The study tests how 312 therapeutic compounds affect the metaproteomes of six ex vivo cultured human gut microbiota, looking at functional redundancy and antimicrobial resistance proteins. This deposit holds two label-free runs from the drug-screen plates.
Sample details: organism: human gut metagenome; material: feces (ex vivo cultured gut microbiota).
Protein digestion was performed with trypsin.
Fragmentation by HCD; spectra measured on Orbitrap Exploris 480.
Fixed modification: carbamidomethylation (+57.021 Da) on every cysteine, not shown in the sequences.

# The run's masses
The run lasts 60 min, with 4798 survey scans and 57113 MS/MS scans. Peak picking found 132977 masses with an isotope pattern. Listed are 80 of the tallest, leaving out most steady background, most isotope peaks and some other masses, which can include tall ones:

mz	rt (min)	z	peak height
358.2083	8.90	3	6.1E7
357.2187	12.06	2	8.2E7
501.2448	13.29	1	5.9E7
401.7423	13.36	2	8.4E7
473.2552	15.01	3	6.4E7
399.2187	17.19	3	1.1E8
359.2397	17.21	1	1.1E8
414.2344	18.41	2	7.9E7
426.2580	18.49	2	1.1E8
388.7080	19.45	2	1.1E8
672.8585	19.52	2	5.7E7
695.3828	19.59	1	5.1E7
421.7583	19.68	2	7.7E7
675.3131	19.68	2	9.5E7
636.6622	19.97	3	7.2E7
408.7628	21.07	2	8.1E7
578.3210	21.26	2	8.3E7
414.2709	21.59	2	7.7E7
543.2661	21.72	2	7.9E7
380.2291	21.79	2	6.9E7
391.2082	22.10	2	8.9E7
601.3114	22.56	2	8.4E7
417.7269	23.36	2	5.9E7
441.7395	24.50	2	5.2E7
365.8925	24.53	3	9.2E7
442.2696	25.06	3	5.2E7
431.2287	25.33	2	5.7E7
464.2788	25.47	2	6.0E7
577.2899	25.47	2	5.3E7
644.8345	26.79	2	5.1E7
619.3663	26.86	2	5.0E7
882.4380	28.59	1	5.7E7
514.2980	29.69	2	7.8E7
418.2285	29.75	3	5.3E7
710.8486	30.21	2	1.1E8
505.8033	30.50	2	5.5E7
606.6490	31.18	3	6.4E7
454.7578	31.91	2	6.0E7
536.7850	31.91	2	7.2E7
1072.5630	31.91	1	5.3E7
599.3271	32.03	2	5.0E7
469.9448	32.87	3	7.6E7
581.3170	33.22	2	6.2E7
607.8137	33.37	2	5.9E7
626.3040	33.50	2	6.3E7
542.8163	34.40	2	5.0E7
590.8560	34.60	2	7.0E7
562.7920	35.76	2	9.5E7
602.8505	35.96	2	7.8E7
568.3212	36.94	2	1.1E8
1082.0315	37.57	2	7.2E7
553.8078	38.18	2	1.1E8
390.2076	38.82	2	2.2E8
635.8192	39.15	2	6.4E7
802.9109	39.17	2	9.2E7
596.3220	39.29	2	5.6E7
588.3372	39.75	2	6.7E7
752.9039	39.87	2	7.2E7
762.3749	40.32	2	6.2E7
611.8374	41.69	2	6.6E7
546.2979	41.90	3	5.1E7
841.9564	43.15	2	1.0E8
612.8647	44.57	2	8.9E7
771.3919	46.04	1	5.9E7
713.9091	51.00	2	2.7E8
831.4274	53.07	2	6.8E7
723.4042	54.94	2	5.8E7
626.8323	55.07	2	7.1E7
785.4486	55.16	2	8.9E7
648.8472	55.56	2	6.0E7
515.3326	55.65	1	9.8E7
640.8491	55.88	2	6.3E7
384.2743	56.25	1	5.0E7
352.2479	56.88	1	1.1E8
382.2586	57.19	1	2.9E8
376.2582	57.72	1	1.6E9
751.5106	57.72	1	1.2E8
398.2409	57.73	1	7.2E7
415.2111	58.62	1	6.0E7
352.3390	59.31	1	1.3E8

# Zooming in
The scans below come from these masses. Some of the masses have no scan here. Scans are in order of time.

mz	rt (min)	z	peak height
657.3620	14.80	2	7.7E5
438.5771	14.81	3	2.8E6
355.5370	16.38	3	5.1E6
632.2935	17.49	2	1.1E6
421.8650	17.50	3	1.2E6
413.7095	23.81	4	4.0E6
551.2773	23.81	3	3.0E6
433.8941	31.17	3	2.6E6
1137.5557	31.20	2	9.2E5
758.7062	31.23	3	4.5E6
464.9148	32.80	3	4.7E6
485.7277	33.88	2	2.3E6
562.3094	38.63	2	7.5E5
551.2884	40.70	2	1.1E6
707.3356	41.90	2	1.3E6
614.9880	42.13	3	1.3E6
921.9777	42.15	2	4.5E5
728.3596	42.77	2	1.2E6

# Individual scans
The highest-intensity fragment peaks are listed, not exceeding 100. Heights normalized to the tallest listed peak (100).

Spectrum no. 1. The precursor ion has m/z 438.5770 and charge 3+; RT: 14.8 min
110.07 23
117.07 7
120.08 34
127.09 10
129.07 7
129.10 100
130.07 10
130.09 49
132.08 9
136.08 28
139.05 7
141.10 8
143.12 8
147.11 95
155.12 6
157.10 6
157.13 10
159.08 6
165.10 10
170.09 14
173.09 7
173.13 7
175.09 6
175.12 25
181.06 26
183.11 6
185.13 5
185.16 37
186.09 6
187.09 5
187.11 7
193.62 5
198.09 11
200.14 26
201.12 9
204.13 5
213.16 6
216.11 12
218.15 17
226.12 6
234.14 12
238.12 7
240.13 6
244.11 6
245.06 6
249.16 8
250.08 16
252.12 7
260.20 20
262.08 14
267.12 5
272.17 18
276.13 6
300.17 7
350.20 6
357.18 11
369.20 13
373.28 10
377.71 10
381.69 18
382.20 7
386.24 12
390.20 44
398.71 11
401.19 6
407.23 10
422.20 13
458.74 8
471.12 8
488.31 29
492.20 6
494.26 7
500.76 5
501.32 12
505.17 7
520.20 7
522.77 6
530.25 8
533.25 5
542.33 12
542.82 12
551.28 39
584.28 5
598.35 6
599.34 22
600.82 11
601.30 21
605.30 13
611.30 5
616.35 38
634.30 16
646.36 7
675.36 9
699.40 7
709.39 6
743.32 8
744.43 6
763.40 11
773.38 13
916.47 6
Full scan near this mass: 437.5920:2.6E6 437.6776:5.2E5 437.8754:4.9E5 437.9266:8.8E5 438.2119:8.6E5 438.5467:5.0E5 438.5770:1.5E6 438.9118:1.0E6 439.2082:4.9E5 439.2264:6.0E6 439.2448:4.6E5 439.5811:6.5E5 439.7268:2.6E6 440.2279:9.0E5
Possible identities:
* IVGGAGDKDAIAAR	90%
Peak identities: y1 at 175.12, y5 at 501.32, y7 at 744.43, y9(2+) at 458.74, y10(2+) at 494.26, y11(2+) at 522.77, y12(2+) at 551.28, y13(2+) at 600.82, b2 at 213.16, y3-17 at 300.17, a2 at 185.16

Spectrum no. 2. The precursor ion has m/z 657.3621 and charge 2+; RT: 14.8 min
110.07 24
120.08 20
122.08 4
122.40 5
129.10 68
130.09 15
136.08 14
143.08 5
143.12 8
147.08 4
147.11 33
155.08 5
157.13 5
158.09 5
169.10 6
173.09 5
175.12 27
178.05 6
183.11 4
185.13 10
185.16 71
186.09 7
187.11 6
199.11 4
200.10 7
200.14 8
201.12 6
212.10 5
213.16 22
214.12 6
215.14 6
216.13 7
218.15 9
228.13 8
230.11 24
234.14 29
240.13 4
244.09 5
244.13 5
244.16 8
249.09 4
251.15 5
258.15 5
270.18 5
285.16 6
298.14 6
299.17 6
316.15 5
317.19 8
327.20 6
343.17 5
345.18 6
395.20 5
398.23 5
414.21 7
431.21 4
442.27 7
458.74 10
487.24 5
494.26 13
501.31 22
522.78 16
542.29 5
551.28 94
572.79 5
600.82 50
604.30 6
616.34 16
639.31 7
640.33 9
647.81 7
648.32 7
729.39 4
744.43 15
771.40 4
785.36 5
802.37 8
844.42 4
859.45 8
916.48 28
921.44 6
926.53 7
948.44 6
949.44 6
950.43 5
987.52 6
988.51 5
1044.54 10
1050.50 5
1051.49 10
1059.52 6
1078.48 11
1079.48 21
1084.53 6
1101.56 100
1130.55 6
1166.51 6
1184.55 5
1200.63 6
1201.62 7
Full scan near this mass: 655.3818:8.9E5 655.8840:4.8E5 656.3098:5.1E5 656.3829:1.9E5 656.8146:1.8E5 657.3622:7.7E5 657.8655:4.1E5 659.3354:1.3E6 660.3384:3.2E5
The same neutral mass as scan 1, at another charge and at about the same time. Shared peaks include scan 1's y1, y5, y7, y9(2+), y10(2+), y11(2+), y12(2+) and y13(2+).
Possible identities:
* IVGGAGDKDAIAAR	99%
Peak identities: y1 at 175.12, y3 at 317.19, y5 at 501.31, y6 at 616.34, y7 at 744.43, y9 at 916.48, y9(2+) at 458.74, y10 at 987.52, y10(2+) at 494.26, y11 at 1044.54, y11(2+) at 522.78, y12 at 1101.56, y12(2+) at 551.28, y13 at 1200.63, y13(2+) at 600.82, b2 at 213.16, b3 at 270.18, b4 at 327.20, b5 at 398.23, y1-17 at 158.09, y12-17 at 1084.53, a2 at 185.16, internal-AA at 143.08, internal-GGA at 186.09, internal-VGG at 214.12, internal-DK-28 at 216.13, internal-AGD at 244.09, internal-DK at 244.13, internal-VGGA at 285.16

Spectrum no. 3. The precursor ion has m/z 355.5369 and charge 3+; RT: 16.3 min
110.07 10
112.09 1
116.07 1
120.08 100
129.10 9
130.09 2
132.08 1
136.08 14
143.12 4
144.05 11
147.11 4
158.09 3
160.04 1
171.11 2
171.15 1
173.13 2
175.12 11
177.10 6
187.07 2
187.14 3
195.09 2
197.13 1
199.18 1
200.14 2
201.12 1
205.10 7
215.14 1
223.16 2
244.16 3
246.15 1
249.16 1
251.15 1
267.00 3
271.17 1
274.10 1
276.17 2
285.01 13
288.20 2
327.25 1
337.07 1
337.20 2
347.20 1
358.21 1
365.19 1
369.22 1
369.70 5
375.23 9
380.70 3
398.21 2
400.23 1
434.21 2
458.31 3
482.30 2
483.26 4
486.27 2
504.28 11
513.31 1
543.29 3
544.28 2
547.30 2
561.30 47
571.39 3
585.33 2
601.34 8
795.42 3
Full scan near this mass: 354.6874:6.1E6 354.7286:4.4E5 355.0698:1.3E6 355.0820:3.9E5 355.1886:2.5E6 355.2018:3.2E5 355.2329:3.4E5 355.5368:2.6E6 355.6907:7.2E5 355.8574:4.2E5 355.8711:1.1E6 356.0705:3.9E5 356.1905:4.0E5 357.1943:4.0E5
Possible identities:
* VGIGHGNLAAR	99%
Peak identities: y1 at 175.12, y2 at 246.15, y6 at 601.34, y7(2+) at 369.70, y8 at 795.42, y8(2+) at 398.21, y10(2+) at 483.26, y1-17 at 158.09, a2 at 129.10, Imm-H at 110.07, Imm-R-17 at 112.09

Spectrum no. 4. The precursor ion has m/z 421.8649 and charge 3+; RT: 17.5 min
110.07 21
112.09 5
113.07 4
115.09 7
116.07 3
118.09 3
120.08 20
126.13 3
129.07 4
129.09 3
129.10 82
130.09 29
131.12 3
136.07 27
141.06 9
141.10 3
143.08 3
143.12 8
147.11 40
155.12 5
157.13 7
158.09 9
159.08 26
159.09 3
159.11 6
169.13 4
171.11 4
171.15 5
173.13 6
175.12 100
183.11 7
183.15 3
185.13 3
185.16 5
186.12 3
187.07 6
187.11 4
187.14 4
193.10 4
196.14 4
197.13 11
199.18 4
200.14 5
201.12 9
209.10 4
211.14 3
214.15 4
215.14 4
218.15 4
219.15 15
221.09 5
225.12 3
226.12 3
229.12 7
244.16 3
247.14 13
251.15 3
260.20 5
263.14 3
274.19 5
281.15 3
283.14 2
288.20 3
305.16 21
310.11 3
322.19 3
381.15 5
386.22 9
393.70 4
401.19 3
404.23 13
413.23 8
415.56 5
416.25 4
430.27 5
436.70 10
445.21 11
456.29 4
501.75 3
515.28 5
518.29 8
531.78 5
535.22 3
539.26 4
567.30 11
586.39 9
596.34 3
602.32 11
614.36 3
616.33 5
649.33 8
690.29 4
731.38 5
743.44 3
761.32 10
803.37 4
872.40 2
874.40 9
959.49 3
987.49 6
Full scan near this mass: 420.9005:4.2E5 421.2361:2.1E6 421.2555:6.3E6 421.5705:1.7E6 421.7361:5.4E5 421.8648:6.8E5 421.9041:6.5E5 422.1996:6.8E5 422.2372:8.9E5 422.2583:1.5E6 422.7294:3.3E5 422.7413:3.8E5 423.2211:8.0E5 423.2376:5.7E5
Possible identities:
* DAGYAHMGVGSAK	99%
Peak identities: y1 at 147.11, y2 at 218.15, y6 at 518.29, y7 at 649.33, y8(2+) at 393.70, y11(2+) at 539.26, b2 at 187.07, y1-18 at 129.10, y1-17 at 130.09, y2-18 at 200.14, y2-17 at 201.12, a2 at 159.08, Imm-H at 110.07, Imm-Y at 136.07

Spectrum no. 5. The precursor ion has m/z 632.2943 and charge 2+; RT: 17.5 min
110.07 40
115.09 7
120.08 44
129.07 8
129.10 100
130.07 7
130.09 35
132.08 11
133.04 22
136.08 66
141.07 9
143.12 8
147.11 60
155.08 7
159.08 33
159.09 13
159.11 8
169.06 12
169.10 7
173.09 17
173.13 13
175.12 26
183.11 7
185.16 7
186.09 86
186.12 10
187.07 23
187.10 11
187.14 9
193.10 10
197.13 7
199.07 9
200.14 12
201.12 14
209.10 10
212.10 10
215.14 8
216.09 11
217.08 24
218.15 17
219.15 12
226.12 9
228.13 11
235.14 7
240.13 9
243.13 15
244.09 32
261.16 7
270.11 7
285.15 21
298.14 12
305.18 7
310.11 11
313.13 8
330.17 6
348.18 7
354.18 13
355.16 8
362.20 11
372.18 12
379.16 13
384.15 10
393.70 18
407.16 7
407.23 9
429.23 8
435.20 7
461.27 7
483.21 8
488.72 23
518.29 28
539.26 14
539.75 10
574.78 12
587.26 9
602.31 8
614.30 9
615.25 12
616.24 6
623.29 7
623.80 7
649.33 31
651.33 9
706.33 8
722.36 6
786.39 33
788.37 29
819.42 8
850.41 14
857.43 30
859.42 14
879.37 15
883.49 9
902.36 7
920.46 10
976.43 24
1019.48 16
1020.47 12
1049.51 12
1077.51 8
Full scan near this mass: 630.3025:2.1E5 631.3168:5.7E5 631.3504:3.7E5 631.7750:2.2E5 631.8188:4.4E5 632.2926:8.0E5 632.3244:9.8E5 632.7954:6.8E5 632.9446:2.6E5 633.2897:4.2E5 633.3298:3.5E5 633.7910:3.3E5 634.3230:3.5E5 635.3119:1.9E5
Same neutral mass as scan 4, at another charge and at about the same time. Shared peaks include scan 4's b2, y1, y2, y6, y7, y8(2+) and y11(2+).
Possible identities:
* DAGYAHMGVGSAK	99%
Peak identities: y1 at 147.11, y2 at 218.15, y3 at 305.18, y4 at 362.20, y5 at 461.27, y6 at 518.29, y7 at 649.33, y8 at 786.39, y8(2+) at 393.70, y9 at 857.43, y11 at 1077.51, y11(2+) at 539.26, y12(2+) at 574.78, b2 at 187.07, b3 at 244.09, b4 at 407.16, b6 at 615.25, y1-18 at 129.10, y1-17 at 130.09, y2-18 at 200.14, y2-17 at 201.12, b2-18 at 169.06, a2 at 159.08, a4 at 379.16, a6 at 587.26, precursor-18(2+) at 623.29, Imm-H at 110.07, Imm-Y at 136.08

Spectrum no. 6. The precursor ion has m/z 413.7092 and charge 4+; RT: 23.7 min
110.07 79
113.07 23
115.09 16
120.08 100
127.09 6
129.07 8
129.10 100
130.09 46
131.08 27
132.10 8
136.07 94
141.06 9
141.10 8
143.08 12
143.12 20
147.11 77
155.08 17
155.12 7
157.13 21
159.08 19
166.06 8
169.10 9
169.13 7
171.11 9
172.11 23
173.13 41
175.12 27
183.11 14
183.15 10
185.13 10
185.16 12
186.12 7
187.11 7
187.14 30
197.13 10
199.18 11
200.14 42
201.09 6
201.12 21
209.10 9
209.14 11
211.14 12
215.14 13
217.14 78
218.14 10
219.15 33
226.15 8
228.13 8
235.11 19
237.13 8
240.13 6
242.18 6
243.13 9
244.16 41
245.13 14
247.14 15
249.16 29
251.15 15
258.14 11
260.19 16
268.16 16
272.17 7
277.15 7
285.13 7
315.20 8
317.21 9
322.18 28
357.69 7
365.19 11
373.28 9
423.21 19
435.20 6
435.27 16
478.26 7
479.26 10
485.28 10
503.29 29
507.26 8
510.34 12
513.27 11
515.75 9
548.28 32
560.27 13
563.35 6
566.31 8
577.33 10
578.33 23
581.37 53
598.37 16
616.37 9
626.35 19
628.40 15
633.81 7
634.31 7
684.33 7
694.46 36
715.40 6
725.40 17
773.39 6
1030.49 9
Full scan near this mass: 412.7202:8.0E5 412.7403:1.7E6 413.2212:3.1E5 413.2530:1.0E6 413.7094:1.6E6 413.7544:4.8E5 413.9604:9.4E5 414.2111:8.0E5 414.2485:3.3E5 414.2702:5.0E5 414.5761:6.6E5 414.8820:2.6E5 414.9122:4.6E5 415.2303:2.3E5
Possible identities:
* GTNIHVGAENVHFEK	90%
Peak identities: y1 at 147.11, y4 at 560.27, y6 at 773.39, y9 at 1030.49, y9(2+) at 515.75, y11(2+) at 633.81, b2 at 159.08, y1-18 at 129.10, y1-17 at 130.09, y2-18 at 258.14, b2-18 at 141.06, a2 at 131.08, internal-VGA at 228.13, Imm-H at 110.07, Imm-F at 120.08, y11(2+) iso1 at 634.31

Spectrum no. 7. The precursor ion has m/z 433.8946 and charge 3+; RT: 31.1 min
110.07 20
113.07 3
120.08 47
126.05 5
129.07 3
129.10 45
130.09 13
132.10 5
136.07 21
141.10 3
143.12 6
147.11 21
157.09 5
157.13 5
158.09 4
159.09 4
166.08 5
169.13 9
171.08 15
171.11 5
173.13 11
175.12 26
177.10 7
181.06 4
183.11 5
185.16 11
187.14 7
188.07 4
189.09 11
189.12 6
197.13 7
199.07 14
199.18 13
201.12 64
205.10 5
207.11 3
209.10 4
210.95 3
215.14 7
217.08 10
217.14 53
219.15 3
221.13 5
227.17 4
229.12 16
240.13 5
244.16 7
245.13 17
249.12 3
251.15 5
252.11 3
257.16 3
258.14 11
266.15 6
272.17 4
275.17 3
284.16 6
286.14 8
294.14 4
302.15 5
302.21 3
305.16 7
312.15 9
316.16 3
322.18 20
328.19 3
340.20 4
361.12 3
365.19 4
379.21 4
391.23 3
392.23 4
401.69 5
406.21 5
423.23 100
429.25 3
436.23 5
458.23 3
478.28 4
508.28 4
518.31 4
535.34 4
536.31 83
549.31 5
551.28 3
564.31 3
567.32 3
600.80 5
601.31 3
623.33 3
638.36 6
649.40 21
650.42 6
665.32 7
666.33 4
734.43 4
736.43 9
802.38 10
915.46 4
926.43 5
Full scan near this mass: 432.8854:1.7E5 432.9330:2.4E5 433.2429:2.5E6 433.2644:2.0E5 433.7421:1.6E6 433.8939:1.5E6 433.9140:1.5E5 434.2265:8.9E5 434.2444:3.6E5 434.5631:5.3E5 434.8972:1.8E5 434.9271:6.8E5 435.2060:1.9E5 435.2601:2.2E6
Possible identities:
* VGDILHNFEQK	98%
Peak identities: y1 at 147.11, y2 at 275.17, y4 at 551.28, y5 at 665.32, y6 at 802.38, y6(2+) at 401.69, y7 at 915.46, y7(2+) at 458.23, y10(2+) at 600.80, b2 at 157.09, y1-17 at 130.09, y2-18 at 257.16, y2-17 at 258.14, a2 at 129.10, Imm-H at 110.07, Imm-F at 120.08

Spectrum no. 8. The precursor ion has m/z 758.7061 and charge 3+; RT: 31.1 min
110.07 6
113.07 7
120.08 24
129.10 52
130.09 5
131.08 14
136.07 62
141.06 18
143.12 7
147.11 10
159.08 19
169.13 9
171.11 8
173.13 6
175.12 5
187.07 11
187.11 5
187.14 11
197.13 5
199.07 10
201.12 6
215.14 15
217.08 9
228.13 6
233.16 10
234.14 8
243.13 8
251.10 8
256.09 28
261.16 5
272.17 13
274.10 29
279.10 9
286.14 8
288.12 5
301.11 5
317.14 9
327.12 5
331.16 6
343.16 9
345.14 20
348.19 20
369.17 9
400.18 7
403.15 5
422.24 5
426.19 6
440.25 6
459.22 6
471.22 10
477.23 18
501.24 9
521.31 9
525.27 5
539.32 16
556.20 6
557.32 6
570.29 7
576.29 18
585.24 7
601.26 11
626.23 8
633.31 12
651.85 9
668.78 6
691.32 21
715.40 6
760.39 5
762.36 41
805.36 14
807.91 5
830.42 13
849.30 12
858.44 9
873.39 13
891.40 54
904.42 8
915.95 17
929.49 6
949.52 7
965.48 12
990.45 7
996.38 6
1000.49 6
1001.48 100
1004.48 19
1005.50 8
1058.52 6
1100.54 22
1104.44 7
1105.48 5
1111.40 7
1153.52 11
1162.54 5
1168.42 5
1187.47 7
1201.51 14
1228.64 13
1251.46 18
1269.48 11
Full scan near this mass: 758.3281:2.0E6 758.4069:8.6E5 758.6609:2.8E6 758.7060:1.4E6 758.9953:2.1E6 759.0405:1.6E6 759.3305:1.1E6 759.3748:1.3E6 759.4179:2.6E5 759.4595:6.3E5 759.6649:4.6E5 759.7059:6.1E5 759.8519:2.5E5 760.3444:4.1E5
Possible identities:
* GTDAVDTGESIKVPVGDQCLGR	99%
Peak identities: y1 at 175.12, y5 at 633.31, y7 at 805.36, y8 at 904.42, y9 at 1001.48, y9(2+) at 501.24, y10 at 1100.54, y11 at 1228.64, y15(2+) at 807.91, y16(2+) at 858.44, y17(2+) at 915.95, y18(2+) at 965.48, y20(2+) at 1058.52, b2 at 159.08, b3 at 274.10, b4 at 345.14, b2-18 at 141.06, b3-18 at 256.09, b4-18 at 327.12, b5-18 at 426.19, a2 at 131.08, a4 at 317.14, internal-DAV at 286.14, internal-TDA at 288.12, internal-GDQ at 301.11, internal-PVGD at 369.17, internal-VGDQ at 400.18, internal-DTGE at 403.15
Apparently also in the isolation window: YDTM[Oxidation]HGQFDGTIEADVENSK (3+), giving y1 at 147.11, y2 at 234.14, b2 at 279.10, y3 at 348.19, y4 at 477.23, y5 at 576.29, y6 at 691.32, y7 at 762.36, y8 at 891.40, b8 at 996.38, y9 at 1004.48, b11 at 1269.48

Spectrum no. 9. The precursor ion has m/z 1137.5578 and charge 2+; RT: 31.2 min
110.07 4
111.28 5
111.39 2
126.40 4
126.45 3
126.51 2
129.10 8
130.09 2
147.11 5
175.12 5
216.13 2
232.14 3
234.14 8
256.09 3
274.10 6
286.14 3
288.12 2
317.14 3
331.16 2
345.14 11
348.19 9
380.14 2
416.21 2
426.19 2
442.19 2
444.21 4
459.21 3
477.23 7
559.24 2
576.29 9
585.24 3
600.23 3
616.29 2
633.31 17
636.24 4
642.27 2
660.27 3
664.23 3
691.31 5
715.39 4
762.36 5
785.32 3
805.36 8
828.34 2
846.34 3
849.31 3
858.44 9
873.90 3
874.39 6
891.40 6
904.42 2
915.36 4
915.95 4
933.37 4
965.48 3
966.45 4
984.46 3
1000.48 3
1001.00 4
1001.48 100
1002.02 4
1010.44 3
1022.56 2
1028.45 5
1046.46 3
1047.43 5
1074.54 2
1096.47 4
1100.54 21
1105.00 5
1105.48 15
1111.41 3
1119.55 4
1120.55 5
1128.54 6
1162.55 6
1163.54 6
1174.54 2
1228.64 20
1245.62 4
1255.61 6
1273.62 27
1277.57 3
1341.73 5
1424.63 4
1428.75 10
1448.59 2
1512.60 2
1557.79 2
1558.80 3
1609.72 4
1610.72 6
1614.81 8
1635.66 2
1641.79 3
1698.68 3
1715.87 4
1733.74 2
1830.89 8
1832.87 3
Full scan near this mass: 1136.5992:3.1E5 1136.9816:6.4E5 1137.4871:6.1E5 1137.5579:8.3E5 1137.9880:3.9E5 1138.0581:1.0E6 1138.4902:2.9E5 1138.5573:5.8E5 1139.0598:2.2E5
Same neutral mass as scan 8, at another charge and at about the same time. Recurring here: that scan's y7, y8, y9, y10, y11, y16(2+), y17(2+) and y18(2+).
Possible identities:
* GTDAVDTGESIKVPVGDQCLGR	99%
Peak identities: y1 at 175.12, y2 at 232.14, y5 at 633.31, y7 at 805.36, y8 at 904.42, y9 at 1001.48, y10 at 1100.54, y11 at 1228.64, y12 at 1341.73, y13 at 1428.75, y14 at 1557.79, y15 at 1614.81, y16 at 1715.87, y16(2+) at 858.44, y17 at 1830.89, y17(2+) at 915.95, y18(2+) at 965.48, y19(2+) at 1001.00, b3 at 274.10, b4 at 345.14, b5 at 444.21, b6 at 559.24, b7 at 660.27, b9 at 846.34, b10 at 933.37, b11 at 1046.46, b12 at 1174.54, b13 at 1273.62, b17 at 1641.79, y5-17 at 616.29, y9-17 at 984.46, b3-18 at 256.09, b5-18 at 426.19, b7-18 at 642.27, b9-18 at 828.34, b10-18 at 915.36, b11-18 at 1028.45, b13-18 at 1255.61, a4 at 317.14, a5 at 416.21, a13 at 1245.62, precursor-18(2+) at 1128.54, internal-DAV at 286.14, internal-TDA at 288.12, y14 iso1 at 1558.80

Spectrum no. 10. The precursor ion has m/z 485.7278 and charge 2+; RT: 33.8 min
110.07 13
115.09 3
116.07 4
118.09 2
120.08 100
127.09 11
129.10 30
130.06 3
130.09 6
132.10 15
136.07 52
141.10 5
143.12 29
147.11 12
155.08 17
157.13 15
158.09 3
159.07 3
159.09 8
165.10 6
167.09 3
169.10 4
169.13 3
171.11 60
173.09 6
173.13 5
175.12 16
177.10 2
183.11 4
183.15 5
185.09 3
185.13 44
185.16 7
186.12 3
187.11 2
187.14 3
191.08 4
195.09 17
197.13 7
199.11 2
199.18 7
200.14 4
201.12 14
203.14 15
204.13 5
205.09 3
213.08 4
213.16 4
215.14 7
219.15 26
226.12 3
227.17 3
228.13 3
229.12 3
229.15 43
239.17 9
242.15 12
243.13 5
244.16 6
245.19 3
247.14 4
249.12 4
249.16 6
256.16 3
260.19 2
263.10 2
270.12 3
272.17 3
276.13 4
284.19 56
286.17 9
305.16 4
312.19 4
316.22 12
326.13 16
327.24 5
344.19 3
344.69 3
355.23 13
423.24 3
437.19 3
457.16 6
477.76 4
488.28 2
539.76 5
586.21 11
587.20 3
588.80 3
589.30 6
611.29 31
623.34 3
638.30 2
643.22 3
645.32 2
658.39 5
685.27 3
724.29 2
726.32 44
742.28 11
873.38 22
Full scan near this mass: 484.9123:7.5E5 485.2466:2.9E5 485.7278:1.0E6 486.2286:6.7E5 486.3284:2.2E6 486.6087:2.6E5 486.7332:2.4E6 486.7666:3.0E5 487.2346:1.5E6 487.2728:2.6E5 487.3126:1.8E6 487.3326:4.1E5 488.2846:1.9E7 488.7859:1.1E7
Possible identities:
* GHMMEVGPL	80%
Peak identities: y1 at 132.10, y2 at 229.15, y3 at 286.17, y6 at 645.32, b2 at 195.09, b3 at 326.13, b4 at 457.16, b5 at 586.21, b6 at 685.27, b7-18 at 724.29, a2 at 167.09, Imm-H at 110.07

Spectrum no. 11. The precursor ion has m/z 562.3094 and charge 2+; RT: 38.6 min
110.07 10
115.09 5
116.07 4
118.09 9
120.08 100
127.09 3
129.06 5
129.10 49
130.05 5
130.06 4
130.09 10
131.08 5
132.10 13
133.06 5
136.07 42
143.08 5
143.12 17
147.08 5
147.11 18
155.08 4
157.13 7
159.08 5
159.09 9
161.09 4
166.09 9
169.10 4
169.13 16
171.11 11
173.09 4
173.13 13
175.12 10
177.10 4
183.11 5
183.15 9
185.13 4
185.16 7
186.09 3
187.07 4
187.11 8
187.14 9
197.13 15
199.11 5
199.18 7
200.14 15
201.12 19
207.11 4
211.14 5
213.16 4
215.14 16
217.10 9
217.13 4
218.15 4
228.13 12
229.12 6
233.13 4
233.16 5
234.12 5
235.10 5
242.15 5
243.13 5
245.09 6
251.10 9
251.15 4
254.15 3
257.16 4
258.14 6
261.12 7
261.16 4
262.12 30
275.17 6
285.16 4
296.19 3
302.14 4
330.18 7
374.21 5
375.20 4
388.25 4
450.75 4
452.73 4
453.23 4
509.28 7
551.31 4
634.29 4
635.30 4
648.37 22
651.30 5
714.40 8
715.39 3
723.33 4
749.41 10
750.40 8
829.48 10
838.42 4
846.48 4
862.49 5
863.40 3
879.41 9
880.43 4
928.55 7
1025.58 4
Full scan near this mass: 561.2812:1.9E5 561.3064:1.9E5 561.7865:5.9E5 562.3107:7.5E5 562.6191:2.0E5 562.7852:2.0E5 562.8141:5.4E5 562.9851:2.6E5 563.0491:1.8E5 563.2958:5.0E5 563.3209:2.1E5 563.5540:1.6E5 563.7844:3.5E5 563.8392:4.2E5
Possible identities:
* FNITPYLQK	99%
Peak identities: y1 at 147.11, y2 at 275.17, y3 at 388.25, y4 at 551.31, y5 at 648.37, y6 at 749.41, y7 at 862.49, b2 at 262.12, b3 at 375.20, y1-18 at 129.10, y1-17 at 130.09, y2-18 at 257.16, y2-17 at 258.14, b2-17 at 245.09, a2 at 234.12, internal-PYL at 374.21, Imm-F at 120.08, Imm-Y at 136.07

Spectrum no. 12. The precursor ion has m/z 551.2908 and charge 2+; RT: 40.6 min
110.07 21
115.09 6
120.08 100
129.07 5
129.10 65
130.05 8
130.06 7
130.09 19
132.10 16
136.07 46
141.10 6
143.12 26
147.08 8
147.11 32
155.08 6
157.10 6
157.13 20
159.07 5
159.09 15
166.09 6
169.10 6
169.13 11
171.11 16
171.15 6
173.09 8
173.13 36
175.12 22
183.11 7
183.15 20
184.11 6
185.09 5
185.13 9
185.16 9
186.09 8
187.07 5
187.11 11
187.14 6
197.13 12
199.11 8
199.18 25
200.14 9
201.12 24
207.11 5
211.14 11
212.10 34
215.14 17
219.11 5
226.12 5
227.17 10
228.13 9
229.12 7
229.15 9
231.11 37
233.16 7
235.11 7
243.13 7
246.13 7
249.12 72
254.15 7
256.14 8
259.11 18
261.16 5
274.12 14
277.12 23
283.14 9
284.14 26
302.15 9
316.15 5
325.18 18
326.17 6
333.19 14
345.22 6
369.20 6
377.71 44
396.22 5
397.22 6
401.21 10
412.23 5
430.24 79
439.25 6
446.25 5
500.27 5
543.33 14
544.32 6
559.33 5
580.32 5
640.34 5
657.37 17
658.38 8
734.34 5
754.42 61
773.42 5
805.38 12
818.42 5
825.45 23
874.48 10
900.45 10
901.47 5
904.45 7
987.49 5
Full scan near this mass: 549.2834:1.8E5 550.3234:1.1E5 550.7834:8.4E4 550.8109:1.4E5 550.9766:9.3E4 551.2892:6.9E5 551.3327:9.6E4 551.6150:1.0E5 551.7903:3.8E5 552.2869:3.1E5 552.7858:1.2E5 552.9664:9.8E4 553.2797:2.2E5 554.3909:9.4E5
Possible identities:
* EFAPNLPWK	99%
Peak identities: y1 at 147.11, y2 at 333.19, y3 at 430.24, y5 at 657.37, y6 at 754.42, y6(2+) at 377.71, y7 at 825.45, b2 at 277.12, y1-18 at 129.10, y1-17 at 130.09, y3-18 at 412.23, y5-17 at 640.34, y6-17(2+) at 369.20, b2-18 at 259.11, a2 at 249.12, internal-APN at 283.14, internal-PNL at 325.18, internal-APNL at 396.22, internal-LPW at 397.22, Imm-F at 120.08, Imm-W at 159.09

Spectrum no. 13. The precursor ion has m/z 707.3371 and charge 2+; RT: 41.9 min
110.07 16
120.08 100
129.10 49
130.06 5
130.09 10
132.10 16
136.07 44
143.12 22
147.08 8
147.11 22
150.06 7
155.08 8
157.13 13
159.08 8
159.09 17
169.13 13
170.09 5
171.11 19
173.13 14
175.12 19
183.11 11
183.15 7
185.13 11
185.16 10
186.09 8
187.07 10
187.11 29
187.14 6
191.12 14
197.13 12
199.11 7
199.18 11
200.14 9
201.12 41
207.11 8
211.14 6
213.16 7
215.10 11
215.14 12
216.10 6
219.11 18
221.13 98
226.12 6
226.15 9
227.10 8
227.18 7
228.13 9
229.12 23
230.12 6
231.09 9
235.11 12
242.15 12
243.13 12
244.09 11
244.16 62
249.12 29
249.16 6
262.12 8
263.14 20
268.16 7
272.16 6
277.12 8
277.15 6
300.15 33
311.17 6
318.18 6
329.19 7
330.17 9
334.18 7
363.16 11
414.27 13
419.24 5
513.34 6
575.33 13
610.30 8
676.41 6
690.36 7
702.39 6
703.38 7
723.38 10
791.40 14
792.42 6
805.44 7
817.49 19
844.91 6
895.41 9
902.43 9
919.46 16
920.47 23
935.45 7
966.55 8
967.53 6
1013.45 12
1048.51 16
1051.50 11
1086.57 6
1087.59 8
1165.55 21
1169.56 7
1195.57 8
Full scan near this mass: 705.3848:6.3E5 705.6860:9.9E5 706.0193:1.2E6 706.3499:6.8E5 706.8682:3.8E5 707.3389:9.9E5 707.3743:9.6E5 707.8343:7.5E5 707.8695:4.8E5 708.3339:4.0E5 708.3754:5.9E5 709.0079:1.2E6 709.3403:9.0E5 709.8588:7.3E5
Possible identities:
* TFNMDEYVGLPK	99%
Peak identities: y1 at 147.11, y2 at 244.16, y4 at 414.27, y5 at 513.34, y6 at 676.41, y7 at 805.44, y8 at 920.47, y9 at 1051.50, y10 at 1165.55, b2 at 249.12, b3 at 363.16, y1-18 at 129.10, y1-17 at 130.09, y2-18 at 226.15, a2 at 221.13, internal-GLP at 268.16, Imm-F at 120.08, Imm-Y at 136.07

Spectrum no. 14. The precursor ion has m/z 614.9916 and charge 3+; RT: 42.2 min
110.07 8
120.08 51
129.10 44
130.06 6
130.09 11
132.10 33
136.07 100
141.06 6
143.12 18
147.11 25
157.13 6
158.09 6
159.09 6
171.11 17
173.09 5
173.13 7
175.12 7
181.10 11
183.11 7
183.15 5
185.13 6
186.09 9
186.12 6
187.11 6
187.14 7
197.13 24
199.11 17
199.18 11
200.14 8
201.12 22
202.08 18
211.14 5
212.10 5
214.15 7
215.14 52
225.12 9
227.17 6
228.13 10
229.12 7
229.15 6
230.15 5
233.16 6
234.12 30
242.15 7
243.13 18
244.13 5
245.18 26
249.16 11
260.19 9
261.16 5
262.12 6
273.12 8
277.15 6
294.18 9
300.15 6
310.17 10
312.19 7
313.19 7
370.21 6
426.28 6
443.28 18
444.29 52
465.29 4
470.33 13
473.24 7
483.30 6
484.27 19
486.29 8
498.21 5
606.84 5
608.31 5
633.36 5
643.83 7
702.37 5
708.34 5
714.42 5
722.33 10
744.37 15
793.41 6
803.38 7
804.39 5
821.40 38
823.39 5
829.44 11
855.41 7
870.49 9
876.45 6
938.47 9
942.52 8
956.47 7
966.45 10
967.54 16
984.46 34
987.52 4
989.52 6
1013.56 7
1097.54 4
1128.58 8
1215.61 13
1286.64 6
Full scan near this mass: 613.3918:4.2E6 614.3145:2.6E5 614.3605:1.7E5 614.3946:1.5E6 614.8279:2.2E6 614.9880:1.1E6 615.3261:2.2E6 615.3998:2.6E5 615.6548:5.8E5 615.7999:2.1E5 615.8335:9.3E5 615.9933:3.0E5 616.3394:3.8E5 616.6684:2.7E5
Possible identities:
* ELISNASDAIDKLYYK	99%
Peak identities: y1 at 147.11, y2 at 310.17, y3 at 473.24, y5 at 714.42, y6 at 829.44, y7 at 942.52, y8 at 1013.56, y9 at 1128.58, y10 at 1215.61, y10(2+) at 608.31, y11 at 1286.64, y11(2+) at 643.83, y13(2+) at 744.37, b2 at 243.13, y1-18 at 129.10, y1-17 at 130.09, b2-18 at 225.12, a2 at 215.14, internal-SNA at 273.12, internal-DAI at 300.15, Imm-Y at 136.07

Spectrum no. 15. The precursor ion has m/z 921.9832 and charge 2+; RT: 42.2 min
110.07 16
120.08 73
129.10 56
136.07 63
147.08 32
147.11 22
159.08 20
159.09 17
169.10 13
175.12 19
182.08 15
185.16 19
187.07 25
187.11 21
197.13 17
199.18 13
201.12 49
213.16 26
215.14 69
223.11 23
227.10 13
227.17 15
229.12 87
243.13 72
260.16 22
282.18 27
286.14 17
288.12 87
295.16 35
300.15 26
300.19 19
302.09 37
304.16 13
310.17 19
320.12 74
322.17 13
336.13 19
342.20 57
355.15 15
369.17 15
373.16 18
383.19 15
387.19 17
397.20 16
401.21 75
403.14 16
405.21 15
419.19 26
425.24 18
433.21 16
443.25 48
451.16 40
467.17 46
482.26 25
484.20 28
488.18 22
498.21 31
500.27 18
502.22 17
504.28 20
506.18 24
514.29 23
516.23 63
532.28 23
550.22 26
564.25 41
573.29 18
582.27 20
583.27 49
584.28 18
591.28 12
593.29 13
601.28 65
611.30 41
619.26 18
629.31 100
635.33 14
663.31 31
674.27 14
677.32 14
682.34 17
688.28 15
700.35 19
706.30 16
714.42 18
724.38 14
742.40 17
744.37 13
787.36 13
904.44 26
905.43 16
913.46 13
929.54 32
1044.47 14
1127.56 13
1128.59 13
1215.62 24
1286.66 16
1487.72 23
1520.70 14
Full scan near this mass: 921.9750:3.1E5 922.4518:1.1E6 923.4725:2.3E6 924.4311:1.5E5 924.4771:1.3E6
The same neutral mass as scan 14, in a different charge state and at about the same time. Shared peaks include scan 14's b2, y1, y2, y5, y9, y10, y11 and y13(2+).
Possible identities:
* ELISNASDAIDKLYYK	99%
Peak identities: y1 at 147.11, y2 at 310.17, y5 at 714.42, y9 at 1128.59, y10 at 1215.62, y11 at 1286.66, y13 at 1487.72, y13(2+) at 744.37, b2 at 243.13, b4 at 443.25, b12(2+) at 629.31, y1-18 at 129.10, y11-17(2+) at 635.33, b4-18 at 425.24, b6-17 at 611.30, a2 at 215.14, precursor-17(2+) at 913.46, internal-DAI at 300.15, internal-SDAI at 387.19, Imm-Y at 136.07

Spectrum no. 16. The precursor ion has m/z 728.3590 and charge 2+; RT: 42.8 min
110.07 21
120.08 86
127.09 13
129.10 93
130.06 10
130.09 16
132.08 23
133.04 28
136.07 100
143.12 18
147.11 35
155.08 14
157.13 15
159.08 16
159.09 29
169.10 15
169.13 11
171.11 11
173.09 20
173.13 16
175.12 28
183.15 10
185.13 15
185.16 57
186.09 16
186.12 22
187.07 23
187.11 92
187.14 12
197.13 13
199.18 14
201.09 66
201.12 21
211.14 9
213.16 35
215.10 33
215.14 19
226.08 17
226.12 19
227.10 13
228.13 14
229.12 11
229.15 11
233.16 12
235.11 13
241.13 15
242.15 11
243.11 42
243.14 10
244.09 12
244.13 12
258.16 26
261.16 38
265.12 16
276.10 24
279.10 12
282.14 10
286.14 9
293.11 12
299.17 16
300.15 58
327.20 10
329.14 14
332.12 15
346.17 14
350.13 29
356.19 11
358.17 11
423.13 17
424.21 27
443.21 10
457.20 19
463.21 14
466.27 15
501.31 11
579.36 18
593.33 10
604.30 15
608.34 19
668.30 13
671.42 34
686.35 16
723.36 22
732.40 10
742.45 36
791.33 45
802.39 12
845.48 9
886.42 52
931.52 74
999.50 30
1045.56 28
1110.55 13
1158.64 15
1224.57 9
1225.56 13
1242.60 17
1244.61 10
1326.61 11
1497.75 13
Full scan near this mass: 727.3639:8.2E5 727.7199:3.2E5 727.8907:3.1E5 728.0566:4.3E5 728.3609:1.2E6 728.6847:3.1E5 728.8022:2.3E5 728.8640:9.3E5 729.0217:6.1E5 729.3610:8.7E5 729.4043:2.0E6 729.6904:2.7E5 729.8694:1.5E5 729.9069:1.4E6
Possible identities:
* DVNQLYDALYNK	99%
Peak identities: y1 at 147.11, y2 at 261.16, y3 at 424.21, y5 at 608.34, y6 at 723.36, y7 at 886.42, y8 at 999.50, b2 at 215.10, b3 at 329.14, b4 at 457.20, y1-18 at 129.10, y1-17 at 130.09, y2-17 at 244.13, y9-17 at 1110.55, y10-17 at 1224.57, a2 at 187.11, internal-DAL at 300.15, internal-YDA at 350.13, internal-NQL at 356.19, internal-LYDA at 463.21, Imm-Y at 136.07, y10-17 iso1 at 1225.56

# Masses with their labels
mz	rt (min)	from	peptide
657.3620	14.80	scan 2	IVGGAGDKDAIAAR
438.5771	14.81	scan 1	IVGGAGDKDAIAAR
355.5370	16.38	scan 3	VGIGHGNLAAR
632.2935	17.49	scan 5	DAGYAHMGVGSAK
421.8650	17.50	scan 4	DAGYAHMGVGSAK
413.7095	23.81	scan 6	GTNIHVGAENVHFEK
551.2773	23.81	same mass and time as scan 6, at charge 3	GTNIHVGAENVHFEK
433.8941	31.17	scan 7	VGDILHNFEQK
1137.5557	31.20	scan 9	GTDAVDTGESIKVPVGDQCLGR
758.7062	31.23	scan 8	GTDAVDTGESIKVPVGDQCLGR
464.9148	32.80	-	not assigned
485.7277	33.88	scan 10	GHMMEVGPL (uncertain)
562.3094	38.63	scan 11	FNITPYLQK
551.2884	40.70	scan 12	EFAPNLPWK
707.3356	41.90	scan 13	TFNMDEYVGLPK
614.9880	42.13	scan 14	ELISNASDAIDKLYYK
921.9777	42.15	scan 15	ELISNASDAIDKLYYK
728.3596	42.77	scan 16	DVNQLYDALYNK